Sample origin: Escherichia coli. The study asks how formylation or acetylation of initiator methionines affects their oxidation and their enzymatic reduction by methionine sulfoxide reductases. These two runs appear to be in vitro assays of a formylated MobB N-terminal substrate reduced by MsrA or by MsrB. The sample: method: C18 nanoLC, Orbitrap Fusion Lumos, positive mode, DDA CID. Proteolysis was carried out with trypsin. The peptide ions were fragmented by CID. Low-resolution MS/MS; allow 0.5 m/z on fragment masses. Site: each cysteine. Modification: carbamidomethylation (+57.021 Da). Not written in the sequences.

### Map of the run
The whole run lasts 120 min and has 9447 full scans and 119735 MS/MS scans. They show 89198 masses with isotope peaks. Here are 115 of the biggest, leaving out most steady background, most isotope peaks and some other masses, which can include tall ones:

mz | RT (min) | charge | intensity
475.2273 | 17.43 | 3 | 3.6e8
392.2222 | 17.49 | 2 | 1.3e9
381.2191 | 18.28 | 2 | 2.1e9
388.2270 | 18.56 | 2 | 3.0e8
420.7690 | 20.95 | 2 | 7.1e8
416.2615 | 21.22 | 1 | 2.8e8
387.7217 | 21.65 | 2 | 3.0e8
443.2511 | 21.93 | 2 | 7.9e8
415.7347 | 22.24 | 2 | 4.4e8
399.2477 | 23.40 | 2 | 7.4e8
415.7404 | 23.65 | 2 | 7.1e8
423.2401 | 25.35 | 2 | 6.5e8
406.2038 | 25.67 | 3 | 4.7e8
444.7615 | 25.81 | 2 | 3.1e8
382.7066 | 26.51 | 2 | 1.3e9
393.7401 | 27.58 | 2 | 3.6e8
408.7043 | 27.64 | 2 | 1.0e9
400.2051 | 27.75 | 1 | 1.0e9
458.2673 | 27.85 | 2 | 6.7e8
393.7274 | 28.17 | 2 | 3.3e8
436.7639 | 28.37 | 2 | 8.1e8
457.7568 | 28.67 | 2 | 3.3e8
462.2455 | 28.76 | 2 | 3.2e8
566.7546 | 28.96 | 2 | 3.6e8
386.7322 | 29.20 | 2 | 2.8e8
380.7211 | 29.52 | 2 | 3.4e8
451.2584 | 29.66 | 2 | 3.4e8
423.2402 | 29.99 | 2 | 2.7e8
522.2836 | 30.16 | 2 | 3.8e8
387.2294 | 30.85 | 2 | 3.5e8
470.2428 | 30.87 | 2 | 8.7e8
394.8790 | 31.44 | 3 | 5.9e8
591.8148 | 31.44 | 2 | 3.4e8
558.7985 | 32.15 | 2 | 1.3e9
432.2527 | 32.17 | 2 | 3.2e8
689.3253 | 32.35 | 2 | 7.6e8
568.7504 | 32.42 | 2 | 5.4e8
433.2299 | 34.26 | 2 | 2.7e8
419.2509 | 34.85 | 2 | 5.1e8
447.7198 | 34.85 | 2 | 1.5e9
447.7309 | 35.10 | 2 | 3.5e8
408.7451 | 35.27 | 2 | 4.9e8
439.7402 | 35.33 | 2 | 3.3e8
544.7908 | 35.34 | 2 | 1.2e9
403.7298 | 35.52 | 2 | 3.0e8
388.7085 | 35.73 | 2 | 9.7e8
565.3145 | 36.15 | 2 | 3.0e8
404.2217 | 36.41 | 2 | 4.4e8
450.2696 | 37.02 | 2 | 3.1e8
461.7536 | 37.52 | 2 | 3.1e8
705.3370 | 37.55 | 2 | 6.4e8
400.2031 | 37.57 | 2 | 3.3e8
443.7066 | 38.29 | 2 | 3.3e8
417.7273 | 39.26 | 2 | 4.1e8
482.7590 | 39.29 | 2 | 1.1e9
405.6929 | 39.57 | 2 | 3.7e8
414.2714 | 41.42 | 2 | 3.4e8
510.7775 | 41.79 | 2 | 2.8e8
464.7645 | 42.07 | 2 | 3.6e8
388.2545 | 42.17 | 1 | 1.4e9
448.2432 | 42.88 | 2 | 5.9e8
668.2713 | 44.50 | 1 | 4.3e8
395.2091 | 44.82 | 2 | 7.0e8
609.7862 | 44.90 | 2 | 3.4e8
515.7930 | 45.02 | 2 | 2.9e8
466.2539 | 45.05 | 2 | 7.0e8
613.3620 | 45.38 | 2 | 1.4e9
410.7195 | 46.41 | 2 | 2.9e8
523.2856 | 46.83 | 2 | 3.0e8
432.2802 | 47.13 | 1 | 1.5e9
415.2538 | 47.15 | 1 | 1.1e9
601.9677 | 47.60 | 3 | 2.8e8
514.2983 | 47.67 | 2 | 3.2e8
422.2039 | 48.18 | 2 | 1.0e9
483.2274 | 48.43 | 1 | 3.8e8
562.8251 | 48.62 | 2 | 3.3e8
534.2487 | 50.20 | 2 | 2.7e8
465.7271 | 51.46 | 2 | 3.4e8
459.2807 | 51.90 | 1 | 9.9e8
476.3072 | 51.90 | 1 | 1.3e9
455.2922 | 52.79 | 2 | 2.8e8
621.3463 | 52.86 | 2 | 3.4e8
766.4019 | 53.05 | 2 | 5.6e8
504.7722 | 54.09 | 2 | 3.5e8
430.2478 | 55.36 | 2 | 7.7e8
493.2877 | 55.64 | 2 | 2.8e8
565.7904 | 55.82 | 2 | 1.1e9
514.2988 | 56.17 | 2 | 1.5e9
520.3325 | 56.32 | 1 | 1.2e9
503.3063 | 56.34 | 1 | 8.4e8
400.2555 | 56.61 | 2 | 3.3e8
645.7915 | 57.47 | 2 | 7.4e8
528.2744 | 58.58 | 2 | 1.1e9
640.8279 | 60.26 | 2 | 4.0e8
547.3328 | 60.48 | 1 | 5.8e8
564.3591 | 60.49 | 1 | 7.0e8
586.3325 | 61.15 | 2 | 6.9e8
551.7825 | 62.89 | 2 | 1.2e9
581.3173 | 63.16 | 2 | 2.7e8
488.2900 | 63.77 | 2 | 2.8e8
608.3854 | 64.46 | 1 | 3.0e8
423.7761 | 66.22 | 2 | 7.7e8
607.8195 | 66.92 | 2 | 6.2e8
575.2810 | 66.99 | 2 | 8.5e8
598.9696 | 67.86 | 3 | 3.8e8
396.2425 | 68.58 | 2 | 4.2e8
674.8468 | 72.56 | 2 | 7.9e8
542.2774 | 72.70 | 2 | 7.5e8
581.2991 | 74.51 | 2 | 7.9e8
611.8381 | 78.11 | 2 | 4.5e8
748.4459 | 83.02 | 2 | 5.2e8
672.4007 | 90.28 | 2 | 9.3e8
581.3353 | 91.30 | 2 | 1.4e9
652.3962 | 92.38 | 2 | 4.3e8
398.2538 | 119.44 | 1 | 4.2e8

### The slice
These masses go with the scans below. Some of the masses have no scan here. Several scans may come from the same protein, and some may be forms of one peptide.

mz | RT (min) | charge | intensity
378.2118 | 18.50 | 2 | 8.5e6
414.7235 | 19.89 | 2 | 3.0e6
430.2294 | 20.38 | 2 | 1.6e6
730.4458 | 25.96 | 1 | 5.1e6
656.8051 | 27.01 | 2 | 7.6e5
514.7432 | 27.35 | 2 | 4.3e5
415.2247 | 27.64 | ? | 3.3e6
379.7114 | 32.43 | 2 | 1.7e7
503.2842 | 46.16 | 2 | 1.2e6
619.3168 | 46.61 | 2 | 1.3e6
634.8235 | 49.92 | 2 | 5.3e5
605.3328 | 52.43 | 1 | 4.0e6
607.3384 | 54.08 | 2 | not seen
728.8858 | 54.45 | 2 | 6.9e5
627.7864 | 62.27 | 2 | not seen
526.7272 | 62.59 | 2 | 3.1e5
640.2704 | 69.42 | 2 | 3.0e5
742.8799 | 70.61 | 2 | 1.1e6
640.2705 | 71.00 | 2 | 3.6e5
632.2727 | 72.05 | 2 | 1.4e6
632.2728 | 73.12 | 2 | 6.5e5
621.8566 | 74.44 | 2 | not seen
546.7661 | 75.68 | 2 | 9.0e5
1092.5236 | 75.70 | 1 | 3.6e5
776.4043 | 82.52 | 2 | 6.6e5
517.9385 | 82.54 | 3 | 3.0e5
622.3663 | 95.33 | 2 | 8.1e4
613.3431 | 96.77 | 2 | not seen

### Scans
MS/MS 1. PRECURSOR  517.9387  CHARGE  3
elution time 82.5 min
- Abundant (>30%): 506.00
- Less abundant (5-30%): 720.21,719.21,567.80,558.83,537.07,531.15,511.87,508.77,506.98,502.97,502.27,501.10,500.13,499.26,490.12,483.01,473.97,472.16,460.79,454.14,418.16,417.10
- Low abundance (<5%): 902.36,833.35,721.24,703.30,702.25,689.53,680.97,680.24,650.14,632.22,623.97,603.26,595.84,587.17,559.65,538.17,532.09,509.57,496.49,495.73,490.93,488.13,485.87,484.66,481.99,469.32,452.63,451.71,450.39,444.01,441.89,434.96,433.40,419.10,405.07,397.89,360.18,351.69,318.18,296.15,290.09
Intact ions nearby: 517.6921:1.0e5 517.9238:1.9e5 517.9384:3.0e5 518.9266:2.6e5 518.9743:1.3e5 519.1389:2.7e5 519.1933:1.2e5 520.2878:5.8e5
Identified fragments:
417.10: b8++ or y7++
558.83: b11-H2O++
502.27: b10-H2O++
719.21: y6
460.79: b9++
567.80: b11++
531.15: y4
632.22: y5
833.35: b8
290.09: y2
532.09: y4 M+1
Candidate: PSTYASIISTIQDR
Est. probability: 0.90
Source protein: DNA topoisomerase 1 (topA, P06612)

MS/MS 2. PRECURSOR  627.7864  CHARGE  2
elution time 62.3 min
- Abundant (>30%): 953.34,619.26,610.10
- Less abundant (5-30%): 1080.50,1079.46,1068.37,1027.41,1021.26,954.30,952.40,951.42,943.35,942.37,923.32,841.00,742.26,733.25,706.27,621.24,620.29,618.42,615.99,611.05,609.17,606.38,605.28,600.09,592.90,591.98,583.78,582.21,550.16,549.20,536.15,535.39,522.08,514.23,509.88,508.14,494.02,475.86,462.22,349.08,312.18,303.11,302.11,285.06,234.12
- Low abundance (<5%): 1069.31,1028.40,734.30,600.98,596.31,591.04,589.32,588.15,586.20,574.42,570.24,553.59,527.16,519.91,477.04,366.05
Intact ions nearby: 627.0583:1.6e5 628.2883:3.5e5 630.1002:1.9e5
Identified fragments:
953.34: y9
549.20: y5
620.29: y6
462.22: y4
954.30: y9 M+1
1021.26: b9
733.25: y7
494.02: a4
285.06: b2-NH3
1068.37: y10
302.11: b2
234.12: y2
706.27: b6
349.08: y3
550.16: y5 M+1
522.08: b4
621.24: y6 M+1
734.30: y7 M+1
1069.31: y10 M+1
Candidate: WDGM[Dioxidation]LASLDSK
Est. probability: 0.90
Source protein: L-cystine-binding protein TcyJ (tcyJ, P0AEM9)

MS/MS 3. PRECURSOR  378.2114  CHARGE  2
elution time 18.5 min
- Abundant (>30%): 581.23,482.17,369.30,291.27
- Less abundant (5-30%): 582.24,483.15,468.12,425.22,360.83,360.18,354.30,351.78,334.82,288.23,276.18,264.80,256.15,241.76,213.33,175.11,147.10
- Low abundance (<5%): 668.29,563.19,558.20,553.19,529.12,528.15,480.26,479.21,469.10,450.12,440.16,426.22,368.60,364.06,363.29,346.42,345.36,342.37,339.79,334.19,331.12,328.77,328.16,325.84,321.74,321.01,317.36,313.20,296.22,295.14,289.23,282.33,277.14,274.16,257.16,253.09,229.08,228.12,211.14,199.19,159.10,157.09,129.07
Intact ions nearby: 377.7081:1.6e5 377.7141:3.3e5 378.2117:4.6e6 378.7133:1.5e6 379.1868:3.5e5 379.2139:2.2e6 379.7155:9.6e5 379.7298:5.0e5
Identified fragments:
482.17: y4
291.27: y5++ or b6++
369.30: p-H2O++
581.23: y5 or b6
483.15: y4 M+1
334.82: y6++
256.15: b3-H2O
425.22: y3
175.11: y1 or b2
288.23: y2
241.76: y4++
468.12: b5
147.10: a2
313.20: b4-H2O
426.22: y3 M+1
331.12: b4
469.10: b5 M+1
Candidate: SSVGHIR
Est. probability: 0.99
Source protein: DNA topoisomerase 1 (topA, P06612)

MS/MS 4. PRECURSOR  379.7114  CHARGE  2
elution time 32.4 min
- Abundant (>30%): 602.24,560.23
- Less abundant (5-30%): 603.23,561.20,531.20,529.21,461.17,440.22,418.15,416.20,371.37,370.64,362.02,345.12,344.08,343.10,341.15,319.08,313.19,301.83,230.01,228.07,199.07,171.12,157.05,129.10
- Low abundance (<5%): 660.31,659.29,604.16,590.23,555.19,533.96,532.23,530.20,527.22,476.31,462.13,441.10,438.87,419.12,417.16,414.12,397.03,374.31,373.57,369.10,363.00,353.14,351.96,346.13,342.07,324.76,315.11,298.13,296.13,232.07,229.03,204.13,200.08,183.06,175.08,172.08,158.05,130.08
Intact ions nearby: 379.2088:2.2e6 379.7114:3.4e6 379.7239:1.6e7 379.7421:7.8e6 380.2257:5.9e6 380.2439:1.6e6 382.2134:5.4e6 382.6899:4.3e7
Identified fragments:
157.05: y1-H2O
370.64: p-H2O++
416.20: y4
343.10: b3
345.12: y3
230.01: b2
529.21: y5
175.08: y1
232.07: y2
417.16: y4 M+1
397.03: b4-NH3
414.12: b4
527.22: b5
315.11: a3
530.20: y5 M+1
Candidate: DNIALGR
Est. probability: 0.90
Source protein: Chain length determinant protein (wzzB, P76372)

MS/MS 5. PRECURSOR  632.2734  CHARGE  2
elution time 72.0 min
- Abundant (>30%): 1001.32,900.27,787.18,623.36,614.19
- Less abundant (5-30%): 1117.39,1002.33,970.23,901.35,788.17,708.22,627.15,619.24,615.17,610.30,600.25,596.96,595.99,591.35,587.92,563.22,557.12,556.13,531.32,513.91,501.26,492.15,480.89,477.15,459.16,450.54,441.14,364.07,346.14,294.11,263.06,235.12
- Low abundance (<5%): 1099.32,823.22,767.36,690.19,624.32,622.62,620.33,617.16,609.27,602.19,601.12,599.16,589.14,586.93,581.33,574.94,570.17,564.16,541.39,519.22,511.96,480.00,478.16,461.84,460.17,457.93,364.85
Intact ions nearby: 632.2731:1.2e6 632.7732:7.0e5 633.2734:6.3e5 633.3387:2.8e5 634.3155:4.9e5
Identified fragments:
623.36: p-H2O++
787.18: y6
1001.32: y8
900.27: y7
459.16: b4-H2O
788.17: y6 M+1
501.26: y8++
556.13: y4
364.07: b3
346.14: b3-H2O
901.35: y7 M+1
477.15: b4
235.12: a2
708.22: b6
441.14: y3
1002.33: y8 M+1
970.23: b8
263.06: b2
1117.39: b9
627.15: y5
619.24: b5-H2O
557.12: y4 M+1
294.11: y2
823.22: b7
478.16: b4 M+1
1099.32: b9-H2O
690.19: b6-H2O
Candidate: DFTLCADM[Oxidation]FK
Est. probability: 0.99
Source protein: GTP cyclohydrolase-2 (ribA, P0A7I8)

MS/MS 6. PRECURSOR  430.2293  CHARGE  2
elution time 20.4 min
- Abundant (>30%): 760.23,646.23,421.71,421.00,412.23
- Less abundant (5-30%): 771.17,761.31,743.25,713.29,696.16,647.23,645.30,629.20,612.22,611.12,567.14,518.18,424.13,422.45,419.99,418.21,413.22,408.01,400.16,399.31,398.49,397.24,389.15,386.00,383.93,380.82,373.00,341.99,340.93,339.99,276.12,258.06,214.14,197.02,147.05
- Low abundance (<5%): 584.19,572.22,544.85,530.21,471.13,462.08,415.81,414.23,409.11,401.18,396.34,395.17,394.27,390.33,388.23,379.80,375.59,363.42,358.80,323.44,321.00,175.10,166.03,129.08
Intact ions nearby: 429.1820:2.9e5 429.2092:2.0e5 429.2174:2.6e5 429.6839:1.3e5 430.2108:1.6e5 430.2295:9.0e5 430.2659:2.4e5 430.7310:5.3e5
Identified fragments:
646.23: y5
421.00: p-H2O++
760.23: y6
341.99: b3
647.23: y5 M+1
214.14: b2
518.18: y4
380.82: y6++
696.16: b6-NH3
713.29: b6
389.15: y3
761.31: y6 M+1
197.02: b2-NH3
743.25: y6-NH3
276.12: y2
147.05: y1
258.06: y2-H2O
567.14: b5-NH3
629.20: y5-NH3
129.08: y1-H2O
584.19: b5
471.13: b4
390.33: y3 M+1
Candidate: VNQELEK
Est. probability: 0.99
Source protein: Chain length determinant protein (wzzB, P76372)

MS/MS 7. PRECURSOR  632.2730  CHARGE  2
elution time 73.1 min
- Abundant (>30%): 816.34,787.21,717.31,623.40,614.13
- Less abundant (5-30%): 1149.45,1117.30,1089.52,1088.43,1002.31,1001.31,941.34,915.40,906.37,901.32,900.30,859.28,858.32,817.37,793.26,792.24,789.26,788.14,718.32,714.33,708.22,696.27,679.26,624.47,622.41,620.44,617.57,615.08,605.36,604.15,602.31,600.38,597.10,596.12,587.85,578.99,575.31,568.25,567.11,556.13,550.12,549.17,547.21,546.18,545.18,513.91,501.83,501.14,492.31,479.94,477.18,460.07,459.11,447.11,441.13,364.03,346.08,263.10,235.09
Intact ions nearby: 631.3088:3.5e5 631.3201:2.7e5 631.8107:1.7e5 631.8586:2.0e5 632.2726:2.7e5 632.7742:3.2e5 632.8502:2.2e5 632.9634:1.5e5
The same precursor as scan 5. The peaks in common include that scan's b6, b9, y3, y4, y6, y7, y8 and y8++.
Identified fragments:
623.40: p-H2O++
787.21: y6
900.30: y7
1001.31: y8
459.11: b4-H2O
788.14: y6 M+1
501.14: y8++
556.13: y4
364.03: b3
346.08: b3-H2O
235.09: a2
477.18: b4
901.32: y7 M+1
460.07: b4-H2O M+1
1002.31: y8 M+1
1117.30: b9
441.13: y3
708.22: b6
263.10: b2
492.31: y8-H2O++
Candidate: DFTLCADM[Oxidation]FK
Est. probability: 0.99
Source protein: GTP cyclohydrolase-2 (ribA, P0A7I8)

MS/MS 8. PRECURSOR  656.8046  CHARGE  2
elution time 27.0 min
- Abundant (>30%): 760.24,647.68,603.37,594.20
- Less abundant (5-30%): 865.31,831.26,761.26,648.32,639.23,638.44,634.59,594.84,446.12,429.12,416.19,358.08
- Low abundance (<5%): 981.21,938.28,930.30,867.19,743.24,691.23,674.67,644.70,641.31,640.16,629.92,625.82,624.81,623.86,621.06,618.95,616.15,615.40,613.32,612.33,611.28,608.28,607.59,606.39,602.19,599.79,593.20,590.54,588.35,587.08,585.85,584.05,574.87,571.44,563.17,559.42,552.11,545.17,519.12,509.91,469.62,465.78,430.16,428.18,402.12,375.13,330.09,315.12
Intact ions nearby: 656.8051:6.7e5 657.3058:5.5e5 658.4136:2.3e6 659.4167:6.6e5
Identified fragments:
647.68: p-H2O++
358.08: b3-NH3
429.12: b4-NH3
416.19: y4
446.12: b4
315.12: y3
375.13: b3
938.28: y8
867.19: y7
428.18: b4-H2O
430.16: b4-NH3 M+1
981.21: b8-NH3
Candidate: QFVACQM[Dioxidation]TPAK
Est. probability: 0.90
Source protein: DNA topoisomerase 1 (topA, P06612)

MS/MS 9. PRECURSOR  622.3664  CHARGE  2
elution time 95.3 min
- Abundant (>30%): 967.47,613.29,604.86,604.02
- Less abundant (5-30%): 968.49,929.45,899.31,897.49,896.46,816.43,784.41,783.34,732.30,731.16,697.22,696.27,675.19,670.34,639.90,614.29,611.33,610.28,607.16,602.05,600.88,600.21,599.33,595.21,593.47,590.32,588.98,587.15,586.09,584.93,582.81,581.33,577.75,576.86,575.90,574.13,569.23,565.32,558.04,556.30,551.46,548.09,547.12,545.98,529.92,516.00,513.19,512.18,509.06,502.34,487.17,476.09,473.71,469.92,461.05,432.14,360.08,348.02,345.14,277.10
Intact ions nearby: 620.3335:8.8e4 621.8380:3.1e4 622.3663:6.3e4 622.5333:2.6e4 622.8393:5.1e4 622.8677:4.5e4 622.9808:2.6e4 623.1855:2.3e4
Identified fragments:
613.29: p-H2O++
967.47: b9
569.23: b5
574.13: y6
896.46: b8
461.05: y5
783.34: b7
348.02: y4
670.34: b6
675.19: y7
277.10: y3
784.41: b7 M+1
968.49: b9 M+1
899.31: y9-NH3
897.49: b8 M+1
Candidate: LLTQLTLLASGN
Est. probability: 0.90
Source protein: Tetraacyldisaccharide 4'-kinase (lpxK, P27300)

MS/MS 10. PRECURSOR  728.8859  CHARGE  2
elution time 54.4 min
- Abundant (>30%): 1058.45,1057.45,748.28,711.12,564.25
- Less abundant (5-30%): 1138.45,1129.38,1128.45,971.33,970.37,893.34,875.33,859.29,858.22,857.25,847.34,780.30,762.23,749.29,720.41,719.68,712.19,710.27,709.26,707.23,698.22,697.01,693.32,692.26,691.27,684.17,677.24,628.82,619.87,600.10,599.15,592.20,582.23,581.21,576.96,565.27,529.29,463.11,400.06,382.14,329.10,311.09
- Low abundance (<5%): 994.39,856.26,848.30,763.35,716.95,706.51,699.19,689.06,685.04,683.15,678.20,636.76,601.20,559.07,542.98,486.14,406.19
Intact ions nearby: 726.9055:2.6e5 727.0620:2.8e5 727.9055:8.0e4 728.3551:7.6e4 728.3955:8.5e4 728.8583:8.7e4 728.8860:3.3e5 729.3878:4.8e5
Identified fragments:
1057.45: y11
1058.45: y11 M+1
564.25: y6
748.28: y8
719.68: p-H2O++
847.34: y9
311.09: b3-H2O
1128.45: y12
691.27: b7-H2O
677.24: y7
382.14: b4-H2O
400.06: b4
762.23: b8-H2O
529.29: y11++
592.20: b6-H2O
893.34: b9
463.11: y5
875.33: b9-H2O
628.82: y13++
709.26: b7
749.29: y8 M+1
329.10: b3
1138.45: b12
1129.38: y12 M+1
565.27: y6 M+1
582.23: a6
780.30: b8
678.20: y7 M+1
994.39: b10
848.30: y9 M+1
406.19: y4
Candidate: EAQAPIVAITGSN[Deamidated]GK
Est. probability: 0.95
Source protein: UDP-N-acetylmuramoylalanine--D-glutamate ligase (murD, Q8X9Y9)

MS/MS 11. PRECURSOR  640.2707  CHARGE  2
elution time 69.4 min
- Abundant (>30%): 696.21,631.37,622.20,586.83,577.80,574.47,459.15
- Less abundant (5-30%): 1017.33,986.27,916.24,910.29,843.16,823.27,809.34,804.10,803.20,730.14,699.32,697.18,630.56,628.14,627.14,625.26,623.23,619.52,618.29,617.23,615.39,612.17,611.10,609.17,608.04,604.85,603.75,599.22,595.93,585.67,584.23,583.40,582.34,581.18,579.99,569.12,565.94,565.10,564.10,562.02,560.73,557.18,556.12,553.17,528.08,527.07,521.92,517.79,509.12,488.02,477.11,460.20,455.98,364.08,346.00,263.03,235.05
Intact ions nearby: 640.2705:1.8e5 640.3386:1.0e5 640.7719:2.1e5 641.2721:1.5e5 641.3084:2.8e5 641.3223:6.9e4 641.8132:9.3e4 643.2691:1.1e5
Against scan 5, this peptide measures about 15.99 Da heavier. Recurring here: scan 5's b2, b3, b4 and b7. Moved by the same mass, divided by the ion's charge: scan 5's b8 to 986.27, y6 to 803.20, y7 to 916.24, y8 to 1017.33, y8++ to 509.12.
Identified fragments:
631.37: p-H2O++
459.15: b4-H2O or y7++
803.20: y6
509.12: y8++
1017.33: y8
364.08: b3
477.11: b4
804.10: y6 M+1
916.24: y7
823.27: b7
346.00: b3-H2O
986.27: b8
263.03: b2
235.05: a2
Candidate: DFTLCADM[Dioxidation]FK
Est. probability: 0.90
Source protein: GTP cyclohydrolase-2 (ribA, P0A7I8)

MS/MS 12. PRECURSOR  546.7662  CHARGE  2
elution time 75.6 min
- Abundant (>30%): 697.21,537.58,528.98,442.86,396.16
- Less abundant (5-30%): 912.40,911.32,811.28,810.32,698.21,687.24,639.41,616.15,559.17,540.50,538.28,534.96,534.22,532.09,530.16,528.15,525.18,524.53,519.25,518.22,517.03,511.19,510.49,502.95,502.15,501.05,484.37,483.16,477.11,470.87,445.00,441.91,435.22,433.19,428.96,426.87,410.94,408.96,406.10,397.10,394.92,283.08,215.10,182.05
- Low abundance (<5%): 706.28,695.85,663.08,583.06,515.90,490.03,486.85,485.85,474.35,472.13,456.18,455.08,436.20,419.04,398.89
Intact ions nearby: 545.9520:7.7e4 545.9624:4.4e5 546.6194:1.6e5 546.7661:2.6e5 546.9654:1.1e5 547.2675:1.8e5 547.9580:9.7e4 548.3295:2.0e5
Identified fragments:
697.21: b6
396.16: y3
537.58: p-H2O++
698.21: b6 M+1
810.32: b7
911.32: b8
534.22: b5
283.08: y2
397.10: y3 M+1
687.24: y6
406.10: b3
559.17: y4
811.28: b7 M+1
912.40: b8 M+1
477.11: b4
182.05: y1
616.15: y5
Candidate: LYEAGYITY
Est. probability: 0.99
Source protein: DNA topoisomerase 1 (topA, P06612)

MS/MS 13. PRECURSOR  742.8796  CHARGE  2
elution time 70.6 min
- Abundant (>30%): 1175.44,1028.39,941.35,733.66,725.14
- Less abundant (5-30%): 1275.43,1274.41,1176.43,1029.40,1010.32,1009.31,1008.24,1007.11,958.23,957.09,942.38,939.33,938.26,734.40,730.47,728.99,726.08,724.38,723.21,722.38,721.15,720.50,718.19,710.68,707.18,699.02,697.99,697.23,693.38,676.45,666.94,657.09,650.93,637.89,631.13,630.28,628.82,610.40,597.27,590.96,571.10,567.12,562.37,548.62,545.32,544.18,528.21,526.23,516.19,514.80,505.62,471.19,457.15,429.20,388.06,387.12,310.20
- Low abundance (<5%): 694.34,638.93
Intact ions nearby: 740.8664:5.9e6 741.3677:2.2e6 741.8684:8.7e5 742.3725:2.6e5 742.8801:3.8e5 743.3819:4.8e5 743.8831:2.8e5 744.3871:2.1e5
Identified fragments:
941.35: y7
1028.39: y8
1175.44: y9
733.66: p-H2O++
942.38: y7 M+1
1274.41: y10
544.18: b5
1176.43: y9 M+1
1029.40: y8 M+1
457.15: b4
429.20: a4
310.20: b3
567.12: y4
1275.43: y10 M+1
471.19: y7++
637.89: y10++
628.82: y10-H2O++
514.80: y8++
526.23: b5-H2O
387.12: y3-NH3
1010.32: y8-H2O
516.19: a5
545.32: b5 M+1
Candidate: PLVFSPNYYQTR
Est. probability: 0.99
Source protein: Chain length determinant protein (wzzB, P76372)

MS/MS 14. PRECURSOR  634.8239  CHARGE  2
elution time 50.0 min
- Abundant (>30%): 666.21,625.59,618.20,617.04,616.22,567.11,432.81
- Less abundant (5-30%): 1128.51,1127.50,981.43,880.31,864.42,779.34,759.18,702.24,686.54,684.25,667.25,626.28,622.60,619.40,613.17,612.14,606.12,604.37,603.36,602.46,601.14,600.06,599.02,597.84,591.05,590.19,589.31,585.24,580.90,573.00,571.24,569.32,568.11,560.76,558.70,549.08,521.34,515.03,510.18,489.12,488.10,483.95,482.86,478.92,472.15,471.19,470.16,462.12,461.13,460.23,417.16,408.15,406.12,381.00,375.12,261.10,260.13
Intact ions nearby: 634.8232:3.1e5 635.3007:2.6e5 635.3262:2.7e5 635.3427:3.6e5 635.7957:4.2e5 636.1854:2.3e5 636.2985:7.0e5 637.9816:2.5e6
Identified fragments:
625.59: p-H2O++
567.11: y5
666.21: y6
981.43: y9
585.24: b6-H2O
603.36: b6
684.25: b7-H2O
510.18: y4
702.24: b7
568.11: y5 M+1
880.31: y8
779.34: y7
260.13: a3
472.15: b5-H2O
462.12: a5
604.37: b6 M+1
667.25: y6 M+1
549.08: y5-H2O
381.00: y3
Candidate: STVTTLVGEM[Dioxidation]AK
Est. probability: 0.90
Source protein: UDP-N-acetylmuramoylalanine--D-glutamate ligase (murD, Q8X9Y9)

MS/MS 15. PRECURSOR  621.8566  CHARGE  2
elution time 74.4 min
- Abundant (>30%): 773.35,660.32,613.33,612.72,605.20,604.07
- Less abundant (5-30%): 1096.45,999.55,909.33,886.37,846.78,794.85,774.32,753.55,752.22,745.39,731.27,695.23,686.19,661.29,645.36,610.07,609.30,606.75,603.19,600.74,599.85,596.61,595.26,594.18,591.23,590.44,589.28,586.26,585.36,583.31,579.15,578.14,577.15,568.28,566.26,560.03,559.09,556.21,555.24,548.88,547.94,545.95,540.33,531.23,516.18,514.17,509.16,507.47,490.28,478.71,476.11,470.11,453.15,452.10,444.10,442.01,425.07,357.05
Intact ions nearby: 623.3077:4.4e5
Identified fragments:
612.72: p-H2O++
660.32: y6
773.35: y7
531.23: y5
566.26: b5-NH3
453.15: b4-NH3
886.37: y8
470.11: b4
661.29: y6 M+1
357.05: b3
583.31: b5
774.32: y7 M+1
444.10: y4
999.55: y9
514.17: y5-NH3
555.24: a5
695.23: b6-NH3
1096.45: y10-H2O
452.10: b4-H2O
Candidate: QDLLIESGIVR
Est. probability: 0.99
Source protein: D-phenylhydantoinase (hyuA, Q8XD79)

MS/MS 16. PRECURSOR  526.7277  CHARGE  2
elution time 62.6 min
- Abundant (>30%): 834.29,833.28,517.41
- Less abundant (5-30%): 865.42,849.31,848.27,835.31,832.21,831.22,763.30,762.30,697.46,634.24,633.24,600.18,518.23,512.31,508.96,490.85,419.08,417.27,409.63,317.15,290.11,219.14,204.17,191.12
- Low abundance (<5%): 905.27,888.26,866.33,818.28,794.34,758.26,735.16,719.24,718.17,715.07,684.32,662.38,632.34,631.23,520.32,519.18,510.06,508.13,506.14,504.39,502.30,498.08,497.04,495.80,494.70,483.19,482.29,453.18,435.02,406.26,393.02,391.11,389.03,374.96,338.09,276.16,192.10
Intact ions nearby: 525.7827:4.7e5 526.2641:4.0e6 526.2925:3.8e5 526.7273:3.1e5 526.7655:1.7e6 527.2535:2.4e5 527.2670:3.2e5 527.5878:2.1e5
Identified fragments:
834.29: y6
517.41: p-H2O++
219.14: b2
191.12: a2
831.22: b7-NH3
848.27: b7
763.30: y5
835.31: y6 M+1
419.08: b4
290.11: b3
849.31: b7 M+1
832.21: b7-NH3 M+1
662.38: b6
391.11: y2
Candidate: AFAEENWW
Est. probability: 0.95
Source protein: Tetraacyldisaccharide 4'-kinase (lpxK, P27300)

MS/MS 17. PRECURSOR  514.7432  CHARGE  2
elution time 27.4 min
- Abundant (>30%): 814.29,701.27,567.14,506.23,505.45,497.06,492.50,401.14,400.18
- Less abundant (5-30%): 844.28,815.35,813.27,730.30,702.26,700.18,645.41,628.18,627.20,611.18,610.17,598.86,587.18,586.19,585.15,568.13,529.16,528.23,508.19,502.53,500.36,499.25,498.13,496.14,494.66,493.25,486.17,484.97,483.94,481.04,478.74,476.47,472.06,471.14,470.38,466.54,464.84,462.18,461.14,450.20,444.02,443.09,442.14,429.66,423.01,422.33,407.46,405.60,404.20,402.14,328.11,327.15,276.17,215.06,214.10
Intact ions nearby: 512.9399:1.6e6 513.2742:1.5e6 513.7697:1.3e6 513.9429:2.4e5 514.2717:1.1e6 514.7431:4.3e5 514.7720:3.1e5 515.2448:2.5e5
Identified fragments:
505.45: p-H2O++
567.14: y4
471.14: y7++
730.30: y5
844.28: y6
462.18: b4
404.20: y3
276.17: y2
568.13: y4 M+1
Candidate: SPNYYQTR
Est. probability: 0.99
Source protein: Chain length determinant protein (wzzB, P76372)

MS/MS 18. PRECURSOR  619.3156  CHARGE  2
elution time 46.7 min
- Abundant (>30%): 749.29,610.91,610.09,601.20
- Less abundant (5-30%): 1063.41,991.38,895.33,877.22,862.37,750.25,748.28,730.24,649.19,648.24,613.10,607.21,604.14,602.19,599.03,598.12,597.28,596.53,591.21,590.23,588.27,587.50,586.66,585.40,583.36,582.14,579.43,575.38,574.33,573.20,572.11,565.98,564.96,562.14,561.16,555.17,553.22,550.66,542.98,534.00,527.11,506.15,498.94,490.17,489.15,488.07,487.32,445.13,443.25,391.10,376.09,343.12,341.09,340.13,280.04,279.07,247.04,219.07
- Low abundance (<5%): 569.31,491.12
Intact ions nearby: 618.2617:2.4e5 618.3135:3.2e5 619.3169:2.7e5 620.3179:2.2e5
Identified fragments:
610.09: p-H2O++
749.29: y7
648.24: y6
490.17: y4
343.12: y3
895.33: b8
991.38: y9
561.16: y5
862.37: y8
489.15: b4
590.23: b5
750.25: y7 M+1
219.07: a2
649.19: y6 M+1
376.09: b3
730.24: b7-H2O
748.28: b7
1063.41: b10
562.14: y5 M+1
247.04: b2
491.12: y4 M+1
Candidate: FVELTSAM[Oxidation]PAR
Est. probability: 0.99
Source protein: D-phenylhydantoinase (hyuA, Q8XD79)

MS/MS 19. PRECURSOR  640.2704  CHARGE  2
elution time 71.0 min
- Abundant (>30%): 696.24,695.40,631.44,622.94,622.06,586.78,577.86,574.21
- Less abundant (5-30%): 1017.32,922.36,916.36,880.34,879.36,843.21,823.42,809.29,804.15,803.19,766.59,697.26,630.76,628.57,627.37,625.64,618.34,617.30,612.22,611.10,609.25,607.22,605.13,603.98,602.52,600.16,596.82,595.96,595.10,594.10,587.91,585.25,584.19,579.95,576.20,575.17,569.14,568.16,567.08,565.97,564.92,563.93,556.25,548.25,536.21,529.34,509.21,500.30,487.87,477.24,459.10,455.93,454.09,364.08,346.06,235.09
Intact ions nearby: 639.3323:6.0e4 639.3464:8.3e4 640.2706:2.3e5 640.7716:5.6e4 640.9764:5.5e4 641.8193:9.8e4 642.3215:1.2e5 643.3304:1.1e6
Identified fragments:
631.44: p-H2O++
803.19: y6
459.10: b4-H2O or y7++
364.08: b3
1017.32: y8
477.24: b4
804.15: y6 M+1
823.42: b7
916.36: y7
346.06: b3-H2O
235.09: a2
Candidate: DFTLCADM[Dioxidation]FK
Est. probability: 0.35
Source protein: GTP cyclohydrolase-2 (ribA, P0A7I8), if the peptide is right

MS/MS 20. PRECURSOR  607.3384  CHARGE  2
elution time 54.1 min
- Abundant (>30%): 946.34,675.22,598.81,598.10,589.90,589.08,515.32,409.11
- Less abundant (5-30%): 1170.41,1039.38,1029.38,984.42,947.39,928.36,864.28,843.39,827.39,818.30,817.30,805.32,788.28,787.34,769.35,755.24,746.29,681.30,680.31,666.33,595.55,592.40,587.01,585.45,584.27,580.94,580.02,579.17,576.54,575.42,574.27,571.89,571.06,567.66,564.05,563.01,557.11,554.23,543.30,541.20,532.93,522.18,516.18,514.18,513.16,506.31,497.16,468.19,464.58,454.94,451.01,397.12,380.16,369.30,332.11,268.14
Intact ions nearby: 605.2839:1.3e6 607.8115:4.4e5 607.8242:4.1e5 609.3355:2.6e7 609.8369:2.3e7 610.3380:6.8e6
Identified fragments:
598.10: p-H2O++
409.11: y3
515.32: y9++
680.31: y6
579.17: y5
827.39: y7
522.18: y4
787.34: b8-H2O
571.89: y10++
805.32: b8
268.14: b3-H2O
1039.38: b10
928.36: y8
1029.38: y9
681.30: y6 M+1
464.58: y8++
788.28: b8-H2O M+1
580.02: y5 M+1
Candidate: ALTTFTGLPHR
Est. probability: 0.99
Source protein: UDP-N-acetylmuramoylalanine--D-glutamate ligase (murD, Q8X9Y9)

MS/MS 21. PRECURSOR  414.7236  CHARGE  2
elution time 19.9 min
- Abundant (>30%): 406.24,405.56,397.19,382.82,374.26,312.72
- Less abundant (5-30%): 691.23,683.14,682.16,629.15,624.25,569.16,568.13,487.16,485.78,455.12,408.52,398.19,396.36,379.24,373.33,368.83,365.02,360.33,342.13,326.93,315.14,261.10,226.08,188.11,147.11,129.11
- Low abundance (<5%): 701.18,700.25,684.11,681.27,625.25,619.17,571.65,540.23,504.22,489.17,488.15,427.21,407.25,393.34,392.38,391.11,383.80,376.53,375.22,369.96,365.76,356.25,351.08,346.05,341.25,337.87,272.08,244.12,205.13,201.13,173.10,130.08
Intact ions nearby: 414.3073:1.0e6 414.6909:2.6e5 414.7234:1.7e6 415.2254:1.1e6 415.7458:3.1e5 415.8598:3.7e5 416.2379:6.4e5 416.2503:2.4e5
Identified fragments:
405.56: p-H2O++
312.72: y5++
374.26: y3
568.13: b5
682.16: b6
487.16: y4
624.25: y5
261.10: y2
683.14: b6 M+1
455.12: b4
569.16: b5 M+1
342.13: b3
147.11: y1
681.27: y6
625.25: y5 M+1
488.15: y4 M+1
375.22: y3 M+1
Candidate: M[Oxidation]GHLLNK
Est. probability: 0.99
Source protein: GTP cyclohydrolase-2 (ribA, P0A7I8)

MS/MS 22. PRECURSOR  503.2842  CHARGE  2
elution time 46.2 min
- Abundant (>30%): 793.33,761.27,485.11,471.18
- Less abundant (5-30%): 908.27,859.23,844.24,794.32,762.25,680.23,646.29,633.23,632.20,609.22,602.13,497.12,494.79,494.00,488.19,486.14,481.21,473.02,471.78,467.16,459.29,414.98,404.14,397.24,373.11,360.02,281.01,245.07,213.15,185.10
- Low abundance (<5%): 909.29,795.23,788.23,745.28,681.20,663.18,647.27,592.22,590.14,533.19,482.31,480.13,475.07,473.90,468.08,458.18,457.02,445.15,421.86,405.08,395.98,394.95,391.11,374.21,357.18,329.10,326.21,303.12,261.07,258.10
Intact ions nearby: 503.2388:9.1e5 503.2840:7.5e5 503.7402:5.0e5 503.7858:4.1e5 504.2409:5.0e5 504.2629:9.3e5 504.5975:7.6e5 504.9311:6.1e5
Identified fragments:
793.33: y7
794.32: y7 M+1
213.15: b2
680.23: y6
185.10: a2
397.24: y3 or b4
609.22: y5 or b6
681.20: y6 M+1
326.21: b3
Candidate: IVIAPDSYK
Est. probability: 0.99
Source protein: Glycerate 2-kinase (garK, P23524)

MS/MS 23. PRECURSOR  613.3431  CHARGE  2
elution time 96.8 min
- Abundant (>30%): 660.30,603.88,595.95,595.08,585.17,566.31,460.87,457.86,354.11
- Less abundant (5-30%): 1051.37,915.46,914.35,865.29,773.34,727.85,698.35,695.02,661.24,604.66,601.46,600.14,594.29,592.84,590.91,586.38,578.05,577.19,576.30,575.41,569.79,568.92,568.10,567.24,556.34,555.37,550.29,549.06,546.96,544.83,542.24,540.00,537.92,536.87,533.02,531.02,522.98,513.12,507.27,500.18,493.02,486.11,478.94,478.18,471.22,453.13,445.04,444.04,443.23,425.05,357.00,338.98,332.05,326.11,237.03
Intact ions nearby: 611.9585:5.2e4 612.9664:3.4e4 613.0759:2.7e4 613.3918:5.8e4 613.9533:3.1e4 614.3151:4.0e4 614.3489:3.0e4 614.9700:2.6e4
Against scan 15, this peptide measures about 17.03 Da lighter. Shared peaks include that scan's y6 and y7. Moved by the same mass: that scan's b4 to 453.13, b5 to 566.31.
Identified fragments:
603.88: p-H2O++
566.31: b5
660.30: y6
773.34: y7
444.04: y4 or y8++
567.24: b5 M+1
425.05: a4
1051.37: b10
453.13: b4
661.24: y6 M+1
Candidate: [Gln->pyro-Glu]-QDLLIESGIVR
Est. probability: 0.90
Source protein: D-phenylhydantoinase (hyuA, Q8XD79)

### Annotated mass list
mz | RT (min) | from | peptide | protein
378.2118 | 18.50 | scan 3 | SSVGHIR | topA
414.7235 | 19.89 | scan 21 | M[Oxidation]GHLLNK | ribA
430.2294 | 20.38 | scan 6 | VNQELEK | wzzB
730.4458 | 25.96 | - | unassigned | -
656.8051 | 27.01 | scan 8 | QFVACQM[Dioxidation]TPAK | topA
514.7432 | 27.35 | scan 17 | SPNYYQTR | wzzB
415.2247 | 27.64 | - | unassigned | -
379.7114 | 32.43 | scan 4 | DNIALGR | wzzB
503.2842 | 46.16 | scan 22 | IVIAPDSYK | garK
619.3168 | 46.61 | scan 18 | FVELTSAM[Oxidation]PAR | hyuA
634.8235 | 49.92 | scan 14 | STVTTLVGEM[Dioxidation]AK | murD
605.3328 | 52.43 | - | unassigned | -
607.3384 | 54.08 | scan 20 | ALTTFTGLPHR | murD
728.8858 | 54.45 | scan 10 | EAQAPIVAITGSN[Deamidated]GK | murD
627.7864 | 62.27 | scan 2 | WDGM[Dioxidation]LASLDSK | tcyJ
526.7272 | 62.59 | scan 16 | AFAEENWW | lpxK
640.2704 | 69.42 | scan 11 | DFTLCADM[Dioxidation]FK | ribA
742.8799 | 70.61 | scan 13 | PLVFSPNYYQTR | wzzB
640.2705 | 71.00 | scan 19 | DFTLCADM[Dioxidation]FK (only a guess) | ribA, if the peptide is right
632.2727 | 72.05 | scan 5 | DFTLCADM[Oxidation]FK | ribA
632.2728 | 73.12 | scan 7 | DFTLCADM[Oxidation]FK | ribA
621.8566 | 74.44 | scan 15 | QDLLIESGIVR | hyuA
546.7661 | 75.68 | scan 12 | LYEAGYITY | topA
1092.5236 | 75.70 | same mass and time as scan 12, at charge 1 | LYEAGYITY | topA
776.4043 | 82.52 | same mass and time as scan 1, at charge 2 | PSTYASIISTIQDR | topA
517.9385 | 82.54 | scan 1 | PSTYASIISTIQDR | topA
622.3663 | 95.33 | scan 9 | LLTQLTLLASGN | lpxK
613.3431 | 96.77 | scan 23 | [Gln->pyro-Glu]-QDLLIESGIVR | hyuA

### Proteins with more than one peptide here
- Scans 1, 3, 8 and 12: 4 peptides of DNA topoisomerase 1 (topA, P06612). These scans cover residues 29-35, 311-319, 397-407 and 494-507 of its 865 residues.
- Scans 4, 6, 13 and 17: 4 peptides of Chain length determinant protein (wzzB, P76372). These scans cover residues 159-165, 169-175 and 248-259 of its 326 residues.
- Scans 5, 7, 11 and 21: 2 peptides of GTP cyclohydrolase-2 (ribA, P0A7I8). These scans cover residues 129-138 and 190-196 of its 196 residues. Scan 19 may belong here too.
- Scans 9 and 16: 2 peptides of Tetraacyldisaccharide 4'-kinase (lpxK, P27300). These scans cover residues 294-301 and 317-328 of its 328 residues.
- Scans 10, 14 and 20: 3 peptides of UDP-N-acetylmuramoylalanine--D-glutamate ligase (murD, Q8X9Y9). These scans cover residues 102-128 and 293-303 of its 438 residues.
- Scans 15, 18 and 23: 2 peptides of D-phenylhydantoinase (hyuA, Q8XD79). These scans cover residues 19-29 and 362-372 of its 461 residues.